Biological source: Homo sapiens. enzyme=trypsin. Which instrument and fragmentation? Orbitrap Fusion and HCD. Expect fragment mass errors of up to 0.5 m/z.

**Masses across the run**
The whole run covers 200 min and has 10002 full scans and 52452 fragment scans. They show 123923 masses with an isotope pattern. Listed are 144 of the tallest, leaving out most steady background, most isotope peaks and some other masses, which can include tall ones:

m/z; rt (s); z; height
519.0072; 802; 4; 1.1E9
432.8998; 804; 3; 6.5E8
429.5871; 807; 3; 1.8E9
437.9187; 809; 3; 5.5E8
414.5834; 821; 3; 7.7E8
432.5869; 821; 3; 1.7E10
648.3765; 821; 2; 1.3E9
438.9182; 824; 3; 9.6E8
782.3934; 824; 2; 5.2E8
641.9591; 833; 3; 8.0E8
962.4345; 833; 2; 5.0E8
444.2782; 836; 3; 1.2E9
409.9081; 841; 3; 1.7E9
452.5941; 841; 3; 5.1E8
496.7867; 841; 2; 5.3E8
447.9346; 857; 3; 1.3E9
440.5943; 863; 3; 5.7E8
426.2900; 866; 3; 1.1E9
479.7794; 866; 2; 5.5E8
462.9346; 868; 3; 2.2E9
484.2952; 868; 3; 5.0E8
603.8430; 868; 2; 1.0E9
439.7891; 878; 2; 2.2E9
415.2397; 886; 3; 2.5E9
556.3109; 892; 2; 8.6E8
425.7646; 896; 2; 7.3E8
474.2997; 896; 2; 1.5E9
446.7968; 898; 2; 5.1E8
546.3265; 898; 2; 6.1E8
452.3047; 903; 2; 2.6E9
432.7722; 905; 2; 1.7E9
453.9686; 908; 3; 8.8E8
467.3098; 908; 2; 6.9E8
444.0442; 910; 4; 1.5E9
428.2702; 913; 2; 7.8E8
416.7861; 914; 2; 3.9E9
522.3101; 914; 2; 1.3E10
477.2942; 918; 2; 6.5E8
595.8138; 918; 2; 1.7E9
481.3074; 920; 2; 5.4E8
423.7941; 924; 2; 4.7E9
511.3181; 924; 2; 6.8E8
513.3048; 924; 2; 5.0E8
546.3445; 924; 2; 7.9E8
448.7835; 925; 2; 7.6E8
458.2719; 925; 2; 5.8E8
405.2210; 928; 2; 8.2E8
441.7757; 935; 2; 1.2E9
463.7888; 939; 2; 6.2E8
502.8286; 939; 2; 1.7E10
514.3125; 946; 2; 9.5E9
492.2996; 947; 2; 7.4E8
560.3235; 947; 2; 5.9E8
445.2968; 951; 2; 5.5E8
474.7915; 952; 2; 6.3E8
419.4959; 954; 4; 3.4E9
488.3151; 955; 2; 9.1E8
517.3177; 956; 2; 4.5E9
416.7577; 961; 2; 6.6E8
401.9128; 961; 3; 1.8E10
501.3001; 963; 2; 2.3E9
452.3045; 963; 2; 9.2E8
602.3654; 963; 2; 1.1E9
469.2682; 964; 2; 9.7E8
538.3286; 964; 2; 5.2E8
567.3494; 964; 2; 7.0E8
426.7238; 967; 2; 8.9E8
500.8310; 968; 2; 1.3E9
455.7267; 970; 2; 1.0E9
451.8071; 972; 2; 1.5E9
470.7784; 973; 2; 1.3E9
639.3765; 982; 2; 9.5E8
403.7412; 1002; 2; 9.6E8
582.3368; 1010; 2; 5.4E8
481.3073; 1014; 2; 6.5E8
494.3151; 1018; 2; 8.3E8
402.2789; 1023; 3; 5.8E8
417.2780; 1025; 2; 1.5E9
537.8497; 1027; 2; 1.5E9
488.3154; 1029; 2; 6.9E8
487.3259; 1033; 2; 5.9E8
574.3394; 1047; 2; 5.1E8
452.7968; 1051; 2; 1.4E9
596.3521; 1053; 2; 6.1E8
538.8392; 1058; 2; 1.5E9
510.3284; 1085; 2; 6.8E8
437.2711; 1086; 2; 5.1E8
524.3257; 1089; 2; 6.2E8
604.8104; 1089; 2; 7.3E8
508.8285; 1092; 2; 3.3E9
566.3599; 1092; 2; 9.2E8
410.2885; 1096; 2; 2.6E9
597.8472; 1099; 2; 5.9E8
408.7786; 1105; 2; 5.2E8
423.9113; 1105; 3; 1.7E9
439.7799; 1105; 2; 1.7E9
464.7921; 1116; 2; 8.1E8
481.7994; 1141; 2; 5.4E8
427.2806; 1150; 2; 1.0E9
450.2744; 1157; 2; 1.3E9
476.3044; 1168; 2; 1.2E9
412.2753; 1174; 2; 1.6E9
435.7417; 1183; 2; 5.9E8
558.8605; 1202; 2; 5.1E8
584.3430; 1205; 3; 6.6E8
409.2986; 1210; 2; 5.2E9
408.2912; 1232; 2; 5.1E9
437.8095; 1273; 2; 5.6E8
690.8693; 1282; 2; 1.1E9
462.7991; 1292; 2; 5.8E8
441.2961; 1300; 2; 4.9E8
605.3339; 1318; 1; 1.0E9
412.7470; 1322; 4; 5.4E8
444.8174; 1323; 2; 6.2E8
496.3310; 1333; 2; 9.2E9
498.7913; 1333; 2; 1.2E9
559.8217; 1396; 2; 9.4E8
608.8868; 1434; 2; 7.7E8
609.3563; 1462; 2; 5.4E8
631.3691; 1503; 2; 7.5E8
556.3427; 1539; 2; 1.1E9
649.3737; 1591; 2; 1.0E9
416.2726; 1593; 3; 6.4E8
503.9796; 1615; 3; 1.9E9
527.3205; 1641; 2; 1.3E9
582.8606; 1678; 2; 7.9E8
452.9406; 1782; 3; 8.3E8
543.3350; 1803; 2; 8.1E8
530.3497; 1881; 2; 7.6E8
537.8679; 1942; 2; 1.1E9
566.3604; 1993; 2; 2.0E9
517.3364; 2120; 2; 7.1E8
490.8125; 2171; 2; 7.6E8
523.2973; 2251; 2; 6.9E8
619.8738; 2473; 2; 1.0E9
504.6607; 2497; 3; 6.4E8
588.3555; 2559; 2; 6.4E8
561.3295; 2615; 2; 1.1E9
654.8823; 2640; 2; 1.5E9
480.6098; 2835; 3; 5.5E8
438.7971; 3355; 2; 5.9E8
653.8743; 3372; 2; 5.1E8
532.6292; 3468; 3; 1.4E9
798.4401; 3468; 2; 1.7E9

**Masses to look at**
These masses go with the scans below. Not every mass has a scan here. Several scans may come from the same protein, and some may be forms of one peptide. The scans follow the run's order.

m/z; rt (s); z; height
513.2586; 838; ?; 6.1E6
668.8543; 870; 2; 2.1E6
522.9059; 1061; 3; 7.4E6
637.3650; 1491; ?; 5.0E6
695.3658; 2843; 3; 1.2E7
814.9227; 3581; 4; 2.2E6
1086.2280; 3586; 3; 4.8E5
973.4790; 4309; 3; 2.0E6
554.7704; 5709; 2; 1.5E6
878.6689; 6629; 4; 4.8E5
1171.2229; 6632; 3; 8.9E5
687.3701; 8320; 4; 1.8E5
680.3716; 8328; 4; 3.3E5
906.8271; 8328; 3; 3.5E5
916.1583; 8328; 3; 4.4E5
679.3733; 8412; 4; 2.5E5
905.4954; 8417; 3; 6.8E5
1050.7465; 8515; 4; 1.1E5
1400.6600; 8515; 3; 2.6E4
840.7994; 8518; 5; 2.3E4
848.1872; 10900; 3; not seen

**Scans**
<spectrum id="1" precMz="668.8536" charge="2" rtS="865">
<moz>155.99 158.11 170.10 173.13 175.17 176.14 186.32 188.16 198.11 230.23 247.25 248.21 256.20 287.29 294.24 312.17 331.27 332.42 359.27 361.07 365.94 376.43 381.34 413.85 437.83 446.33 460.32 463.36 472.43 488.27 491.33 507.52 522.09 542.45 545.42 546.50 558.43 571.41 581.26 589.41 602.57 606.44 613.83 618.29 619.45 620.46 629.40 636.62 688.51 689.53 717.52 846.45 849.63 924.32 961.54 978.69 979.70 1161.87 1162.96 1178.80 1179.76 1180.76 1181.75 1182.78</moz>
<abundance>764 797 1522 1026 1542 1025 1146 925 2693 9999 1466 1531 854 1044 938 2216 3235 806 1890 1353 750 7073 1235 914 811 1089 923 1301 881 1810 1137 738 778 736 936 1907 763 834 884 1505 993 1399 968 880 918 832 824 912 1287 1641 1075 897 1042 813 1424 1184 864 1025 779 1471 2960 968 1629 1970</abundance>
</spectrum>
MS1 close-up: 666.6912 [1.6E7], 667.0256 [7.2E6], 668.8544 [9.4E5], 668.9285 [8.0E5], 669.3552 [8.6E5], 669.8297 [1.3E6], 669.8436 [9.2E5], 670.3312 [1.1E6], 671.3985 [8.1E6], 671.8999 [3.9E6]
Peak labels: 376.43 (y1) | 491.33 (y2) | 620.46 (y3) | 849.63 (y5) | 978.69 (y6) | 359.27 (b1) | 488.27 (b2) | 589.41 (b3) | 717.52 (b4) | 846.45 (b5) | 961.54 (b6) | 365.94 (y4-H2O^2) | 571.41 (b3-H2O) | 331.27 (a1) | 460.32 (a2) | 979.70 (y6 13C)
Top candidate: [+229.1629]-EETQEDK[+229.1629], probability 98%

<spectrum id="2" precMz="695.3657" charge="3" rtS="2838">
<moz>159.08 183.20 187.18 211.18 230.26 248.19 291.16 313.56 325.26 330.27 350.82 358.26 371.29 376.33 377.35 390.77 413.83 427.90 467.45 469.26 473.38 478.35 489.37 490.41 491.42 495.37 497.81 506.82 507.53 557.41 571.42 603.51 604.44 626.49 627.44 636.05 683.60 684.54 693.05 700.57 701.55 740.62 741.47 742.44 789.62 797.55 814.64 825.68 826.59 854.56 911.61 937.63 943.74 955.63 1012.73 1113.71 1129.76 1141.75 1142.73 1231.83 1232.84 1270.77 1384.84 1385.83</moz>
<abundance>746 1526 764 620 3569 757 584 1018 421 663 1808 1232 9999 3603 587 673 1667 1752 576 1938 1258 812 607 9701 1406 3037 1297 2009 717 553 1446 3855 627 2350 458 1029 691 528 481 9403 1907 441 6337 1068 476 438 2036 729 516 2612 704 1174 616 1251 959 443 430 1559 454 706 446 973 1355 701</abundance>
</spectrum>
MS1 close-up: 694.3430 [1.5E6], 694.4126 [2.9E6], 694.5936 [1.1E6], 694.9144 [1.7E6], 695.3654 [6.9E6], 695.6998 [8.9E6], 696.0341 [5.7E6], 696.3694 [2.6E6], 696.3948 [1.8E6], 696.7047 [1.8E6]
Peak labels: 376.33 (y1) | 490.41 (y2) | 603.51 (y3) | 700.57 (y4) | 350.82 (y4^2) | 814.64 (y5) | 943.74 (y6) | 1129.76 (y8) | 358.26 (b1) | 495.37 (b2) | 248.19 (b2^2) | 626.49 (b3) | 371.29 (b4^2) | 854.56 (b5) | 427.90 (b5^2) | 955.63 (b6) | 1012.73 (b7) | 506.82 (b7^2) | 1141.75 (b8) | 571.42 (b8^2) | 1270.77 (b9) | 636.05 (b9^2) | 1384.84 (b10) | 693.05 (b10^2) | 473.38 (y2-NH3) | 683.60 (y4-NH3) | 797.55 (y5-NH3) | 937.63 (b6-H2O) | 497.81 (b7-H2O^2) | 330.27 (a1) | 467.45 (a2) | 478.35 (b2-NH3 or b6^2) | 741.47 (b4 or b11^2) | 377.35 (y1 13C) | 491.42 (y2 13C) | 604.44 (y3 13C) | 627.44 (b3 13C) | 701.55 (y4 13C) | 1142.73 (b8 13C) | 1385.83 (b10 13C)
Top candidate: [+229.1629]-QHMDITGEENPLNK[+229.1629], probability 99%

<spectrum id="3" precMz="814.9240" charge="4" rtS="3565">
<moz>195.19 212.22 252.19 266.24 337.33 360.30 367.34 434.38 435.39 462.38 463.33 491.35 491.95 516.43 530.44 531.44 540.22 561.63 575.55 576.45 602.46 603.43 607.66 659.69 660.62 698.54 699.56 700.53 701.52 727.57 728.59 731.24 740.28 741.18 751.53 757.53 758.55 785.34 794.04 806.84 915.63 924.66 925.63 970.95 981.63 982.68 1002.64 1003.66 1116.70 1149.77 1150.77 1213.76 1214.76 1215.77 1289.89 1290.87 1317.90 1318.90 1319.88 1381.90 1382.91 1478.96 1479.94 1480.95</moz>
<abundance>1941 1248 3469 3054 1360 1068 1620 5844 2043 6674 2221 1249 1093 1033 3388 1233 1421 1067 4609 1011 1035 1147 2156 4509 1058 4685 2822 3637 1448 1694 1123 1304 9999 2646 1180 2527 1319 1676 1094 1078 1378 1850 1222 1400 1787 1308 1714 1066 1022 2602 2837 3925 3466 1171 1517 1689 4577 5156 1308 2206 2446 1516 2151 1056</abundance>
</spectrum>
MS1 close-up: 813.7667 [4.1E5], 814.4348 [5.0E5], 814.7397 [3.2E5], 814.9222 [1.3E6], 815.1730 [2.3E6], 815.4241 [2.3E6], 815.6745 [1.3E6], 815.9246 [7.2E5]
Peak labels: 360.30 (y4) | 516.43 (y6) | 603.43 (y7) | 700.53 (y8) | 757.53 (y9) | 915.63 (y11) | 1002.64 (y12) | 1116.70 (y13) | 1213.76 (y14) | 607.66 (y14^2) | 1381.90 (y16) | 1478.96 (y17) | 740.28 (y17^2) | 970.95 (y22^2) | 367.34 (b1) | 530.44 (b2) | 698.54 (b4) | 924.66 (b6) | 981.63 (b7) | 491.35 (b7^2) | 540.22 (b8^2) | 1149.77 (b9) | 575.55 (b9^2) | 1317.90 (b11) | 659.69 (b11^2) | 785.34 (b14^2) | 1318.90 (b26-H2O^2) | 531.44 (b2 13C) | 701.52 (y8 13C) | 758.55 (y9 13C) | 925.63 (b6 13C) | 982.68 (b7 13C) | 1003.66 (y12 13C) | 1214.76 (y14 13C)
Top candidate: [+229.1629]-HYPAPEGPAPAPPGPLPPAPNSGTGPSGVAGGR, probability 99%

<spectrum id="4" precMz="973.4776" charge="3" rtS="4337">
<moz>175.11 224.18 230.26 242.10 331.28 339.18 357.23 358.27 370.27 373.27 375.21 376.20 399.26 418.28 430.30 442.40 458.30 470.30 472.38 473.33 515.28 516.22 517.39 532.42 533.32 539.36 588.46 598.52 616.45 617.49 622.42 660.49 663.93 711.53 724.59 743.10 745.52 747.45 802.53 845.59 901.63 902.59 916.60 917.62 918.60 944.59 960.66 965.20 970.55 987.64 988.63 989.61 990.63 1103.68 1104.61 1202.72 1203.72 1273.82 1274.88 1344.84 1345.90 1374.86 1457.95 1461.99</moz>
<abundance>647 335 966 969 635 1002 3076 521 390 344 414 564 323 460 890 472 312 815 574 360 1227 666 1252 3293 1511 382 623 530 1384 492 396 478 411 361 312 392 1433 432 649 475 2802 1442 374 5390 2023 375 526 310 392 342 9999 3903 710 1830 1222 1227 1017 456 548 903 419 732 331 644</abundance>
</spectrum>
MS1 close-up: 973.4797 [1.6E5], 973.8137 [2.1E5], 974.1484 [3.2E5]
Peak labels: 175.11 (y1) | 532.42 (y4) | 660.49 (y5) | 747.45 (y6) | 901.63 (y8) | 1103.68 (y10) | 1202.72 (y11) | 1273.82 (y12) | 1374.86 (y13) | 845.59 (y16^2) | 331.28 (b1) | 430.30 (b2) | 517.39 (b3) | 616.45 (b4) | 745.52 (b5) | 802.53 (b6) | 1344.84 (b12) | 1457.95 (b13) | 418.28 (y3-NH3) | 598.52 (b4-H2O) | 960.66 (a8) | 917.62 (b7 or y18^2) | 988.63 (y9 or b8) | 533.32 (y4 13C) | 617.49 (b4 13C) | 902.59 (y8 13C) | 1104.61 (y10 13C) | 1203.72 (y11 13C) | 1345.90 (b12 13C)
Top candidate: [+229.1629]-TVSVEGDAPGSDLSTAVDSPGSQPPYR, probability 99%

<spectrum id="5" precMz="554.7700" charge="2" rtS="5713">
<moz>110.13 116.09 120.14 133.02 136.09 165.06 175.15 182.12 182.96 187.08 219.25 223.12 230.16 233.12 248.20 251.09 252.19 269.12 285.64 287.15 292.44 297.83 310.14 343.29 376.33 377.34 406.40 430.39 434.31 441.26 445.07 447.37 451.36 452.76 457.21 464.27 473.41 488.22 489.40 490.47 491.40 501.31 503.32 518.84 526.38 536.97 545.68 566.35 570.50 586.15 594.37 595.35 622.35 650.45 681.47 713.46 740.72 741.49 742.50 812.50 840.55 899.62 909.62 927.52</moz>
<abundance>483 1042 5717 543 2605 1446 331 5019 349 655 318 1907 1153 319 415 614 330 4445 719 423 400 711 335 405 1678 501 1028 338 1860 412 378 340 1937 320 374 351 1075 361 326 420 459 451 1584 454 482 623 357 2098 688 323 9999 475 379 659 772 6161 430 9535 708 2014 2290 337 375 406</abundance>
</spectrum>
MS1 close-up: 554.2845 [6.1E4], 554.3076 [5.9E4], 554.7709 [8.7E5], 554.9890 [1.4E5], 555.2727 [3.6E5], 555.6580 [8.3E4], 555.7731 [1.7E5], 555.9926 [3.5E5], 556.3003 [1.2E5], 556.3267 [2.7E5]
Peak labels: 182.12 (y1) | 269.12 (y2) | 287.15 (b1) | 434.31 (b2) | 594.37 (b3) | 741.49 (b4) | 840.55 (b5) | 927.52 (b6) | 251.09 (y2-H2O) | 406.40 (a2) | 566.35 (a3) | 713.46 (a4) | 812.50 (a5) | 120.14 (F immonium) | 136.09 (Y immonium) | 595.35 (b3 13C) | 742.50 (b4 13C)
Top candidate: [+229.1629]-GFC[+57.0215]FVSY, probability 99%

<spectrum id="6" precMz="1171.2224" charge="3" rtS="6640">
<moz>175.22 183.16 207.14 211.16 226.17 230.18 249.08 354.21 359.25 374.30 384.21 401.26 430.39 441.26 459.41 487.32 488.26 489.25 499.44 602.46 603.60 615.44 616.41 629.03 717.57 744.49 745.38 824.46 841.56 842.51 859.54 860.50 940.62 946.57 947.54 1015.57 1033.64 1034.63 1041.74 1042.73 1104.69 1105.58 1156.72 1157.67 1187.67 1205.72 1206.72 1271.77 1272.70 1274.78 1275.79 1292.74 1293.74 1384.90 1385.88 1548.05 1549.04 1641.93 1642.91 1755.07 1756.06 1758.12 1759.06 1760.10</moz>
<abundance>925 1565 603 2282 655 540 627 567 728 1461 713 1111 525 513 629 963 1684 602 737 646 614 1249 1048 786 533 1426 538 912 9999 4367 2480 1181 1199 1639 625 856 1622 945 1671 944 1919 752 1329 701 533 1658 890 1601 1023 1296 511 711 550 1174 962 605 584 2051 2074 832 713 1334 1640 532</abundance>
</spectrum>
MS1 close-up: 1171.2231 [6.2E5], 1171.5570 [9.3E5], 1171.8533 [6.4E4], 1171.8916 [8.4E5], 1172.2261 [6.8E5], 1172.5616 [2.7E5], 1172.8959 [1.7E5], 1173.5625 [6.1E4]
Peak labels: 175.22 (y1) | 401.26 (y3) | 488.26 (y4) | 616.41 (y5) | 841.56 (y7) | 940.62 (y8) | 1041.74 (y9) | 1156.72 (y10) | 1271.77 (y11) | 1758.12 (y15) | 359.25 (b1) | 487.32 (b2) | 615.44 (b3) | 859.54 (b5) | 430.39 (b5^2) | 946.57 (b6) | 1033.64 (b7) | 1104.69 (b8) | 1205.72 (b9) | 1292.74 (b10) | 1641.93 (b13) | 1755.07 (b14) | 824.46 (y7-NH3) | 1015.57 (b7-H2O) | 1187.67 (b9-H2O) | 459.41 (a2) | 744.49 (y6 or b4) | 1274.78 (b10-H2O or y23-H2O^2) | 489.25 (y4 13C) | 842.51 (y7 13C) | 860.50 (b5 13C) | 947.54 (b6 13C) | 1034.63 (b7 13C) | 1042.73 (y9 13C) | 1105.58 (b8 13C) | 1157.67 (y10 13C) | 1206.72 (b9 13C) | 1272.70 (y11 13C) | 1293.74 (b10 13C) | 1642.91 (b13 13C) | 1756.06 (b14 13C) | 1759.06 (y15 13C)
Top candidate: [+229.1629]-EQQEDSSATSFSDLPLYLDDTVPQQSPER, probability 99%

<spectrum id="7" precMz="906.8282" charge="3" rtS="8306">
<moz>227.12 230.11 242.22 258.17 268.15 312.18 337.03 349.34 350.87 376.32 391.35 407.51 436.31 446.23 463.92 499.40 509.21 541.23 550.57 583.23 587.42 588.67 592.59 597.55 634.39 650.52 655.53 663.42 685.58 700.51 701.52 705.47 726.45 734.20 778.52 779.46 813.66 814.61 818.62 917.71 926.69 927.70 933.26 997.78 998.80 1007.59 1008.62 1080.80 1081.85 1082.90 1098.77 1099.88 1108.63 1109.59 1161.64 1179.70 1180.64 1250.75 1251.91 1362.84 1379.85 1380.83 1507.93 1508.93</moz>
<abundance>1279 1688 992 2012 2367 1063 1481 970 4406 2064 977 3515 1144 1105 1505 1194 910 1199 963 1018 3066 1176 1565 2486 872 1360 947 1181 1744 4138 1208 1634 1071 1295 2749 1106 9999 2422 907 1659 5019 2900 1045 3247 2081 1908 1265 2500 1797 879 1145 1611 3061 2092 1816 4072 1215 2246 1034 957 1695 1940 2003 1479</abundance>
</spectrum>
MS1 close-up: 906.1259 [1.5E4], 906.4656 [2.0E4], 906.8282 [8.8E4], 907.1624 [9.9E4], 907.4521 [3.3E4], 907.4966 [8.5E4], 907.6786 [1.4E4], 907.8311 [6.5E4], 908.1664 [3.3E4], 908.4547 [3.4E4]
Peak labels: 436.31 (y3) | 778.52 (y6) | 1007.59 (y8) | 1108.63 (y9) | 1179.70 (y10) | 1250.75 (y11) | 1379.85 (y12) | 1507.93 (y13) | 587.42 (b3) | 700.51 (b4) | 350.87 (b4^2) | 813.66 (b5) | 407.51 (b5^2) | 926.69 (b6) | 997.78 (b7) | 1098.77 (b8) | 1161.64 (y10-H2O) | 1080.80 (b8-H2O) | 701.52 (b4 13C) | 779.46 (y6 13C) | 814.61 (b5 13C) | 927.70 (b6 13C) | 998.80 (b7 13C) | 1008.62 (y8 13C) | 1081.85 (b8-H2O 13C) | 1109.59 (y9 13C) | 1180.64 (y10 13C) | 1251.91 (y11 13C) | 1508.93 (y13 13C)
Top candidate: [+229.1629]-TQQLLLATLQEAATTQENVAW[+3.9949]R, probability 85%; anything else, probability 15%

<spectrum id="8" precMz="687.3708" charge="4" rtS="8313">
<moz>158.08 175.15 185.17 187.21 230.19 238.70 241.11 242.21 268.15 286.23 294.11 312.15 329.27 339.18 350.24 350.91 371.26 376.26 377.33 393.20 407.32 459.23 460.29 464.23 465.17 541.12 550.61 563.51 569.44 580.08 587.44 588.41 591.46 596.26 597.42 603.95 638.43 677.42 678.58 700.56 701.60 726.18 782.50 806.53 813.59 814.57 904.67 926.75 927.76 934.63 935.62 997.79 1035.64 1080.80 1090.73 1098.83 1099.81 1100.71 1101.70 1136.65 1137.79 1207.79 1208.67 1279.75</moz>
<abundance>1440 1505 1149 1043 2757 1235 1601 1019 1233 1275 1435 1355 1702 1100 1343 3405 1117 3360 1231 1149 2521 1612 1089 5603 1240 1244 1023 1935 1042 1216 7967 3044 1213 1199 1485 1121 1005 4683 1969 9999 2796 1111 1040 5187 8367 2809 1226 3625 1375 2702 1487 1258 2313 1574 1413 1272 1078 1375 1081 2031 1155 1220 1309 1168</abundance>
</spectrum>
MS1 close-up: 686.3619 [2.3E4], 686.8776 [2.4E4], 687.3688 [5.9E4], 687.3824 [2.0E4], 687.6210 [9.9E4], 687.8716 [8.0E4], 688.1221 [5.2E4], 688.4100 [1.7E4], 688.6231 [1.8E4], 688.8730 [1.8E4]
Against scan 7, this peptide measures about 27.99 Da heavier. Recurring here: that scan's b3, b4, b4^2, b5, b6, b7 and b8. Moved by the same mass: that scan's y3 to 464.23, y6 to 806.53, y8 to 1035.64, y9 to 1136.65, y10 to 1207.79.
Peak labels: 175.15 (y1) | 393.20 (y2) | 464.23 (y3) | 563.51 (y4) | 677.42 (y5) | 806.53 (y6) | 934.63 (y7) | 1035.64 (y8) | 1136.65 (y9) | 1207.79 (y10) | 1208.67 (y21^2) | 587.44 (b3) | 700.56 (b4) | 350.91 (b4^2) | 813.59 (b5) | 926.75 (b6) | 997.79 (b7) | 1098.83 (b8) | 376.26 (y2-NH3) | 569.44 (b3-H2O) | 726.18 (b11-H2O^2) | 1080.80 (y19^2 or b8-H2O) | 377.33 (y2-NH3 13C) | 465.17 (y3 13C) | 588.41 (b3 13C) | 678.58 (y5 13C) | 701.60 (b4 13C) | 814.57 (b5 13C) | 927.76 (b6 13C) | 935.62 (y7 13C) | 1099.81 (b8 13C) | 1137.79 (y9 13C)
Top candidate: [+229.1629]-TQQLLLATLQEAATTQENVAW[+31.9898]R, probability 90%

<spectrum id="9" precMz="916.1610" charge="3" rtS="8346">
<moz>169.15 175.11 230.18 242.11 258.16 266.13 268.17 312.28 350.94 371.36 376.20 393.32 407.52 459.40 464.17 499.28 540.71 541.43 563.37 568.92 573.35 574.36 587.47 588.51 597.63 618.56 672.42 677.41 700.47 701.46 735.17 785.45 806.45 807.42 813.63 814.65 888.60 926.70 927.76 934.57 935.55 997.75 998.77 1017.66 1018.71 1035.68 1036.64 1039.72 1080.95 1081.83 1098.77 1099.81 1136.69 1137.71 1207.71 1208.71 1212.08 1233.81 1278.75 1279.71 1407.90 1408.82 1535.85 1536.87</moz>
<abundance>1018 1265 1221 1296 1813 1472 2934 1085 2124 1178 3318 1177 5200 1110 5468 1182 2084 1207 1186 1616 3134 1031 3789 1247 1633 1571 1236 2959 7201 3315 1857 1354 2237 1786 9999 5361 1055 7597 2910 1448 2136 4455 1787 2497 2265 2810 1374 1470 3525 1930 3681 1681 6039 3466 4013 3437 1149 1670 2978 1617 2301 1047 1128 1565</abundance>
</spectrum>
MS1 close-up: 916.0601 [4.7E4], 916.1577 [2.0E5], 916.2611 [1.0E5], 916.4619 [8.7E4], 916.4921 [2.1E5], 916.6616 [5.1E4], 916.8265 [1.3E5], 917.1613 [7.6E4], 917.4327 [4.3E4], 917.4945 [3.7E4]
The same neutral mass as scan 8, at another charge. Recurring here: scan 8's y1, y2, y4, y5, y6, y7, y9 and y10.
Peak labels: 175.11 (y1) | 393.32 (y2) | 563.37 (y4) | 677.41 (y5) | 806.45 (y6) | 934.57 (y7) | 1136.69 (y9) | 568.92 (y9^2) | 1207.71 (y10) | 1278.75 (y11) | 1407.90 (y12) | 1535.85 (y13) | 1080.95 (y19^2) | 459.40 (b2) | 587.47 (b3) | 700.47 (b4) | 350.94 (b4^2) | 813.63 (b5) | 407.52 (b5^2) | 926.70 (b6) | 997.75 (b7) | 1098.77 (b8) | 735.17 (b11^2) | 1017.66 (y8-H2O) | 464.17 (y3 or b6^2) | 1035.68 (y8 or b17^2) | 588.51 (b3 13C) | 701.46 (b4 13C) | 814.65 (b5 13C) | 927.76 (b6 13C) | 998.77 (b7 13C) | 1099.81 (b8 13C) | 1137.71 (y9 13C) | 1279.71 (y11 13C) | 1408.82 (y12 13C)
Top candidate: [+229.1629]-TQQLLLATLQEAATTQENVAW[+31.9898]R, probability 90%

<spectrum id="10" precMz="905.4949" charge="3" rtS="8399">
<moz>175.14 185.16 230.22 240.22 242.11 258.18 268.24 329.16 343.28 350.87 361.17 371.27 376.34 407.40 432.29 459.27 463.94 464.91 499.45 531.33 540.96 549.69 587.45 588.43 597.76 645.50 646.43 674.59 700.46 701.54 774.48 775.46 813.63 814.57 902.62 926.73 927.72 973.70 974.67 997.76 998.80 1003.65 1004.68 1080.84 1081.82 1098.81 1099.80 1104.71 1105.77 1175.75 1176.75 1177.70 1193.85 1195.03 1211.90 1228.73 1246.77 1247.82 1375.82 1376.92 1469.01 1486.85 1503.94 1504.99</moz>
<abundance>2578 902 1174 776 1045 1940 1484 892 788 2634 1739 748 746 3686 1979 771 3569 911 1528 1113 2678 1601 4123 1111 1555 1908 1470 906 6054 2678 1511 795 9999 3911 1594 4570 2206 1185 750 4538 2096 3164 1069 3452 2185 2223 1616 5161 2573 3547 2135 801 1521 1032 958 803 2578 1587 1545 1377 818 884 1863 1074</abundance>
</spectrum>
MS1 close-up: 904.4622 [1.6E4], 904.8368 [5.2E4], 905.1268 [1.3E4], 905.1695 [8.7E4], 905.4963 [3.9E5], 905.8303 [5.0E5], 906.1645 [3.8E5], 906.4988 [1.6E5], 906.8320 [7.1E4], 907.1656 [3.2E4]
Against scan 7, the neutral mass is about 4.00 Da lighter. Shared peaks include that scan's b3, b4, b4^2, b5, b5^2, b6, b7 and b8. Moved by the same mass: scan 7's y3 to 432.29, y6 to 774.48, y8 to 1003.65, y9 to 1104.71, y10 to 1175.75.
Peak labels: 175.14 (y1) | 432.29 (y3) | 531.33 (y4) | 645.50 (y5) | 774.48 (y6) | 902.62 (y7) | 1003.65 (y8) | 1104.71 (y9) | 1175.75 (y10) | 1246.77 (y11) | 1375.82 (y12) | 1503.94 (y13) | 459.27 (b2) | 230.22 (b2^2) | 587.45 (b3) | 700.46 (b4) | 350.87 (b4^2) | 813.63 (b5) | 407.40 (b5^2) | 926.73 (b6) | 463.94 (b6^2) | 997.76 (b7) | 499.45 (b7^2) | 1098.81 (b8) | 1211.90 (b9) | 1469.01 (b11) | 343.28 (y2-H2O) | 1228.73 (y11-H2O) | 1486.85 (y13-NH3) | 1080.84 (b8-H2O) | 1193.85 (b9-H2O) | 588.43 (b3 13C) | 701.54 (b4 13C) | 775.46 (y6 13C) | 814.57 (b5 13C) | 927.72 (b6 13C) | 998.80 (b7 13C) | 1004.68 (y8 13C) | 1099.80 (b8 13C) | 1105.77 (y9 13C) | 1176.75 (y10 13C) | 1195.03 (b9-H2O 13C) | 1247.82 (y11 13C) | 1376.92 (y12 13C) | 1504.99 (y13 13C)
Top candidate: [+229.1629]-TQQLLLATLQEAATTQENVAWR, probability 99%

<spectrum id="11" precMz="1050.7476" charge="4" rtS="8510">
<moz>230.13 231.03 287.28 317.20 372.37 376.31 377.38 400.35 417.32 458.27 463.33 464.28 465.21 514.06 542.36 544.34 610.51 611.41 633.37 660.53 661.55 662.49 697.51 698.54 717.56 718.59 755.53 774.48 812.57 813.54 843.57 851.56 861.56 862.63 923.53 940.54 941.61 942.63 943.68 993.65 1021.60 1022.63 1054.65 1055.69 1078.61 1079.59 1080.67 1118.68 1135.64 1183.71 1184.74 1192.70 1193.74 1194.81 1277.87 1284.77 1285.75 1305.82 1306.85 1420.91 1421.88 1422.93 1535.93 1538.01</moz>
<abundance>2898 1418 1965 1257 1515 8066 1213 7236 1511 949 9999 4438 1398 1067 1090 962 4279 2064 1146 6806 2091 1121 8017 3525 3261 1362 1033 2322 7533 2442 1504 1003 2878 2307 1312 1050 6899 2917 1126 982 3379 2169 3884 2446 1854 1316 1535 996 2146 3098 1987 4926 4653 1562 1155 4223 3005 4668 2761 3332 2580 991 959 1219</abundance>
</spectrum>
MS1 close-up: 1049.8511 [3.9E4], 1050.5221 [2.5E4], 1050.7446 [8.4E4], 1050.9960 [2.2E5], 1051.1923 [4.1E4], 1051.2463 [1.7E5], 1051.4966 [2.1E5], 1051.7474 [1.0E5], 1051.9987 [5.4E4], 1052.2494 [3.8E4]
Peak labels: 376.31 (y1) | 463.33 (y2) | 610.51 (y3) | 697.51 (y4) | 812.57 (y5) | 941.61 (y6) | 1054.65 (y7) | 1183.71 (y8) | 1284.77 (y9) | 287.28 (b1) | 400.35 (b2) | 660.53 (b4) | 717.56 (b5) | 774.48 (b6) | 861.56 (b7) | 1021.60 (b8) | 1078.61 (b9) | 1135.64 (b10) | 1192.70 (b11) | 1420.91 (b13) | 923.53 (y6-H2O) | 843.57 (b7-H2O) | 372.37 (a2) | 993.65 (a8) | 377.38 (y1 13C) | 611.41 (y3 13C) | 661.55 (b4 13C) | 698.54 (y4 13C) | 718.59 (b5 13C) | 813.54 (y5 13C) | 942.63 (y6 13C) | 1022.63 (b8 13C) | 1055.69 (y7 13C) | 1079.59 (b9 13C) | 1184.74 (y8 13C) | 1193.74 (b11 13C) | 1285.75 (y9 13C) | 1421.88 (b13 13C)
Top candidate: [+229.1629]-GLPYGGSC[+57.0215]GGGIDGGGSSVTTSGEFSNDITELEDSFSK[+229.1629], probability 99%

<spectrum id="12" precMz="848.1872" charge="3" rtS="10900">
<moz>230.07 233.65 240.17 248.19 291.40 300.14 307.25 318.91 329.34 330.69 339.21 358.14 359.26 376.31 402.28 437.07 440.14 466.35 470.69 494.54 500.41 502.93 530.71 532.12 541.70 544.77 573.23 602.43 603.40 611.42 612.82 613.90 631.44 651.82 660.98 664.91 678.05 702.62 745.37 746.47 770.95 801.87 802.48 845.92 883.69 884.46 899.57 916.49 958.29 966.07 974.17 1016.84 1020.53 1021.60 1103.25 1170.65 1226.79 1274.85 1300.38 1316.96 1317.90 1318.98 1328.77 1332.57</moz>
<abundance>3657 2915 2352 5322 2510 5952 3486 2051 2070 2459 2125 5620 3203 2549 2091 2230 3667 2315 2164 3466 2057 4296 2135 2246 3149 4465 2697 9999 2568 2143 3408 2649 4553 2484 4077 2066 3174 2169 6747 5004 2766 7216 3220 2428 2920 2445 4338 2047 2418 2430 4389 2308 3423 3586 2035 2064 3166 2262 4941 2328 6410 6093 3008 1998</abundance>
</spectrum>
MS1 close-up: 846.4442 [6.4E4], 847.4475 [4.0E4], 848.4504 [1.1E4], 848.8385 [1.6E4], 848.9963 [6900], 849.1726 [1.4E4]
Peak labels: none made
Top candidate: no reliable match

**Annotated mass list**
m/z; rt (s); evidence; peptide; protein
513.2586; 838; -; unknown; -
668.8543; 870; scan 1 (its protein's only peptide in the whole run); [+229.1629]-EETQEDK[+229.1629]; PTPN1 (rests on one peptide)
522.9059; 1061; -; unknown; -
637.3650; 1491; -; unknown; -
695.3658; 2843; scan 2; [+229.1629]-QHMDITGEENPLNK[+229.1629]; RNPEP
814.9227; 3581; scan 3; [+229.1629]-HYPAPEGPAPAPPGPLPPAPNSGTGPSGVAGGR; IQSEC2
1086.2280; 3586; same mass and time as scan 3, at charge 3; [+229.1629]-HYPAPEGPAPAPPGPLPPAPNSGTGPSGVAGGR; IQSEC2
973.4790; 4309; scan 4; [+229.1629]-TVSVEGDAPGSDLSTAVDSPGSQPPYR; IQSEC2
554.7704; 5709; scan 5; [+229.1629]-GFC[+57.0215]FVSY; RNPEP
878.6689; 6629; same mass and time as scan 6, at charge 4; [+229.1629]-EQQEDSSATSFSDLPLYLDDTVPQQSPER; IQSEC2
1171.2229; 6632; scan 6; [+229.1629]-EQQEDSSATSFSDLPLYLDDTVPQQSPER; IQSEC2
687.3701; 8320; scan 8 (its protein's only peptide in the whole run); [+229.1629]-TQQLLLATLQEAATTQENVAW[+31.9898]R; UQCC3 (rests on one peptide)
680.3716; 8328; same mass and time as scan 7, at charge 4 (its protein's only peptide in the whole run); [+229.1629]-TQQLLLATLQEAATTQENVAW[+3.9949]R; UQCC3 (rests on one peptide)
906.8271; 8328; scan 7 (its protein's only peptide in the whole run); [+229.1629]-TQQLLLATLQEAATTQENVAW[+3.9949]R; UQCC3 (rests on one peptide)
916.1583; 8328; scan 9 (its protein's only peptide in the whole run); [+229.1629]-TQQLLLATLQEAATTQENVAW[+31.9898]R; UQCC3 (rests on one peptide)
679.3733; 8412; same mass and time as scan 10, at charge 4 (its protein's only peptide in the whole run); [+229.1629]-TQQLLLATLQEAATTQENVAWR; UQCC3 (rests on one peptide)
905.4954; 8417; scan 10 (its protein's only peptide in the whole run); [+229.1629]-TQQLLLATLQEAATTQENVAWR; UQCC3 (rests on one peptide)
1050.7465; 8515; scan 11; [+229.1629]-GLPYGGSC[+57.0215]GGGIDGGGSSVTTSGEFSNDITELEDSFSK[+229.1629]; IQSEC2
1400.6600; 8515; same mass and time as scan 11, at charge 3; [+229.1629]-GLPYGGSC[+57.0215]GGGIDGGGSSVTTSGEFSNDITELEDSFSK[+229.1629]; IQSEC2
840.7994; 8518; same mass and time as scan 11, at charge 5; [+229.1629]-GLPYGGSC[+57.0215]GGGIDGGGSSVTTSGEFSNDITELEDSFSK[+229.1629]; IQSEC2
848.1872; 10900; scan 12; unknown; -

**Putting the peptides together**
- Scans 2 and 5: 2 peptides of Aminopeptidase B (RNPEP, Q9H4A4). These scans cover residues 381-394 and 417-423 of its 650 residues.
- Scans 3, 4, 6 and 11: 4 peptides of IQ motif and SEC7 domain-containing protein 2 (IQSEC2, Q5JU85). These scans cover residues 244-270, 429-466, 503-531 and 647-679 of its 1488 residues.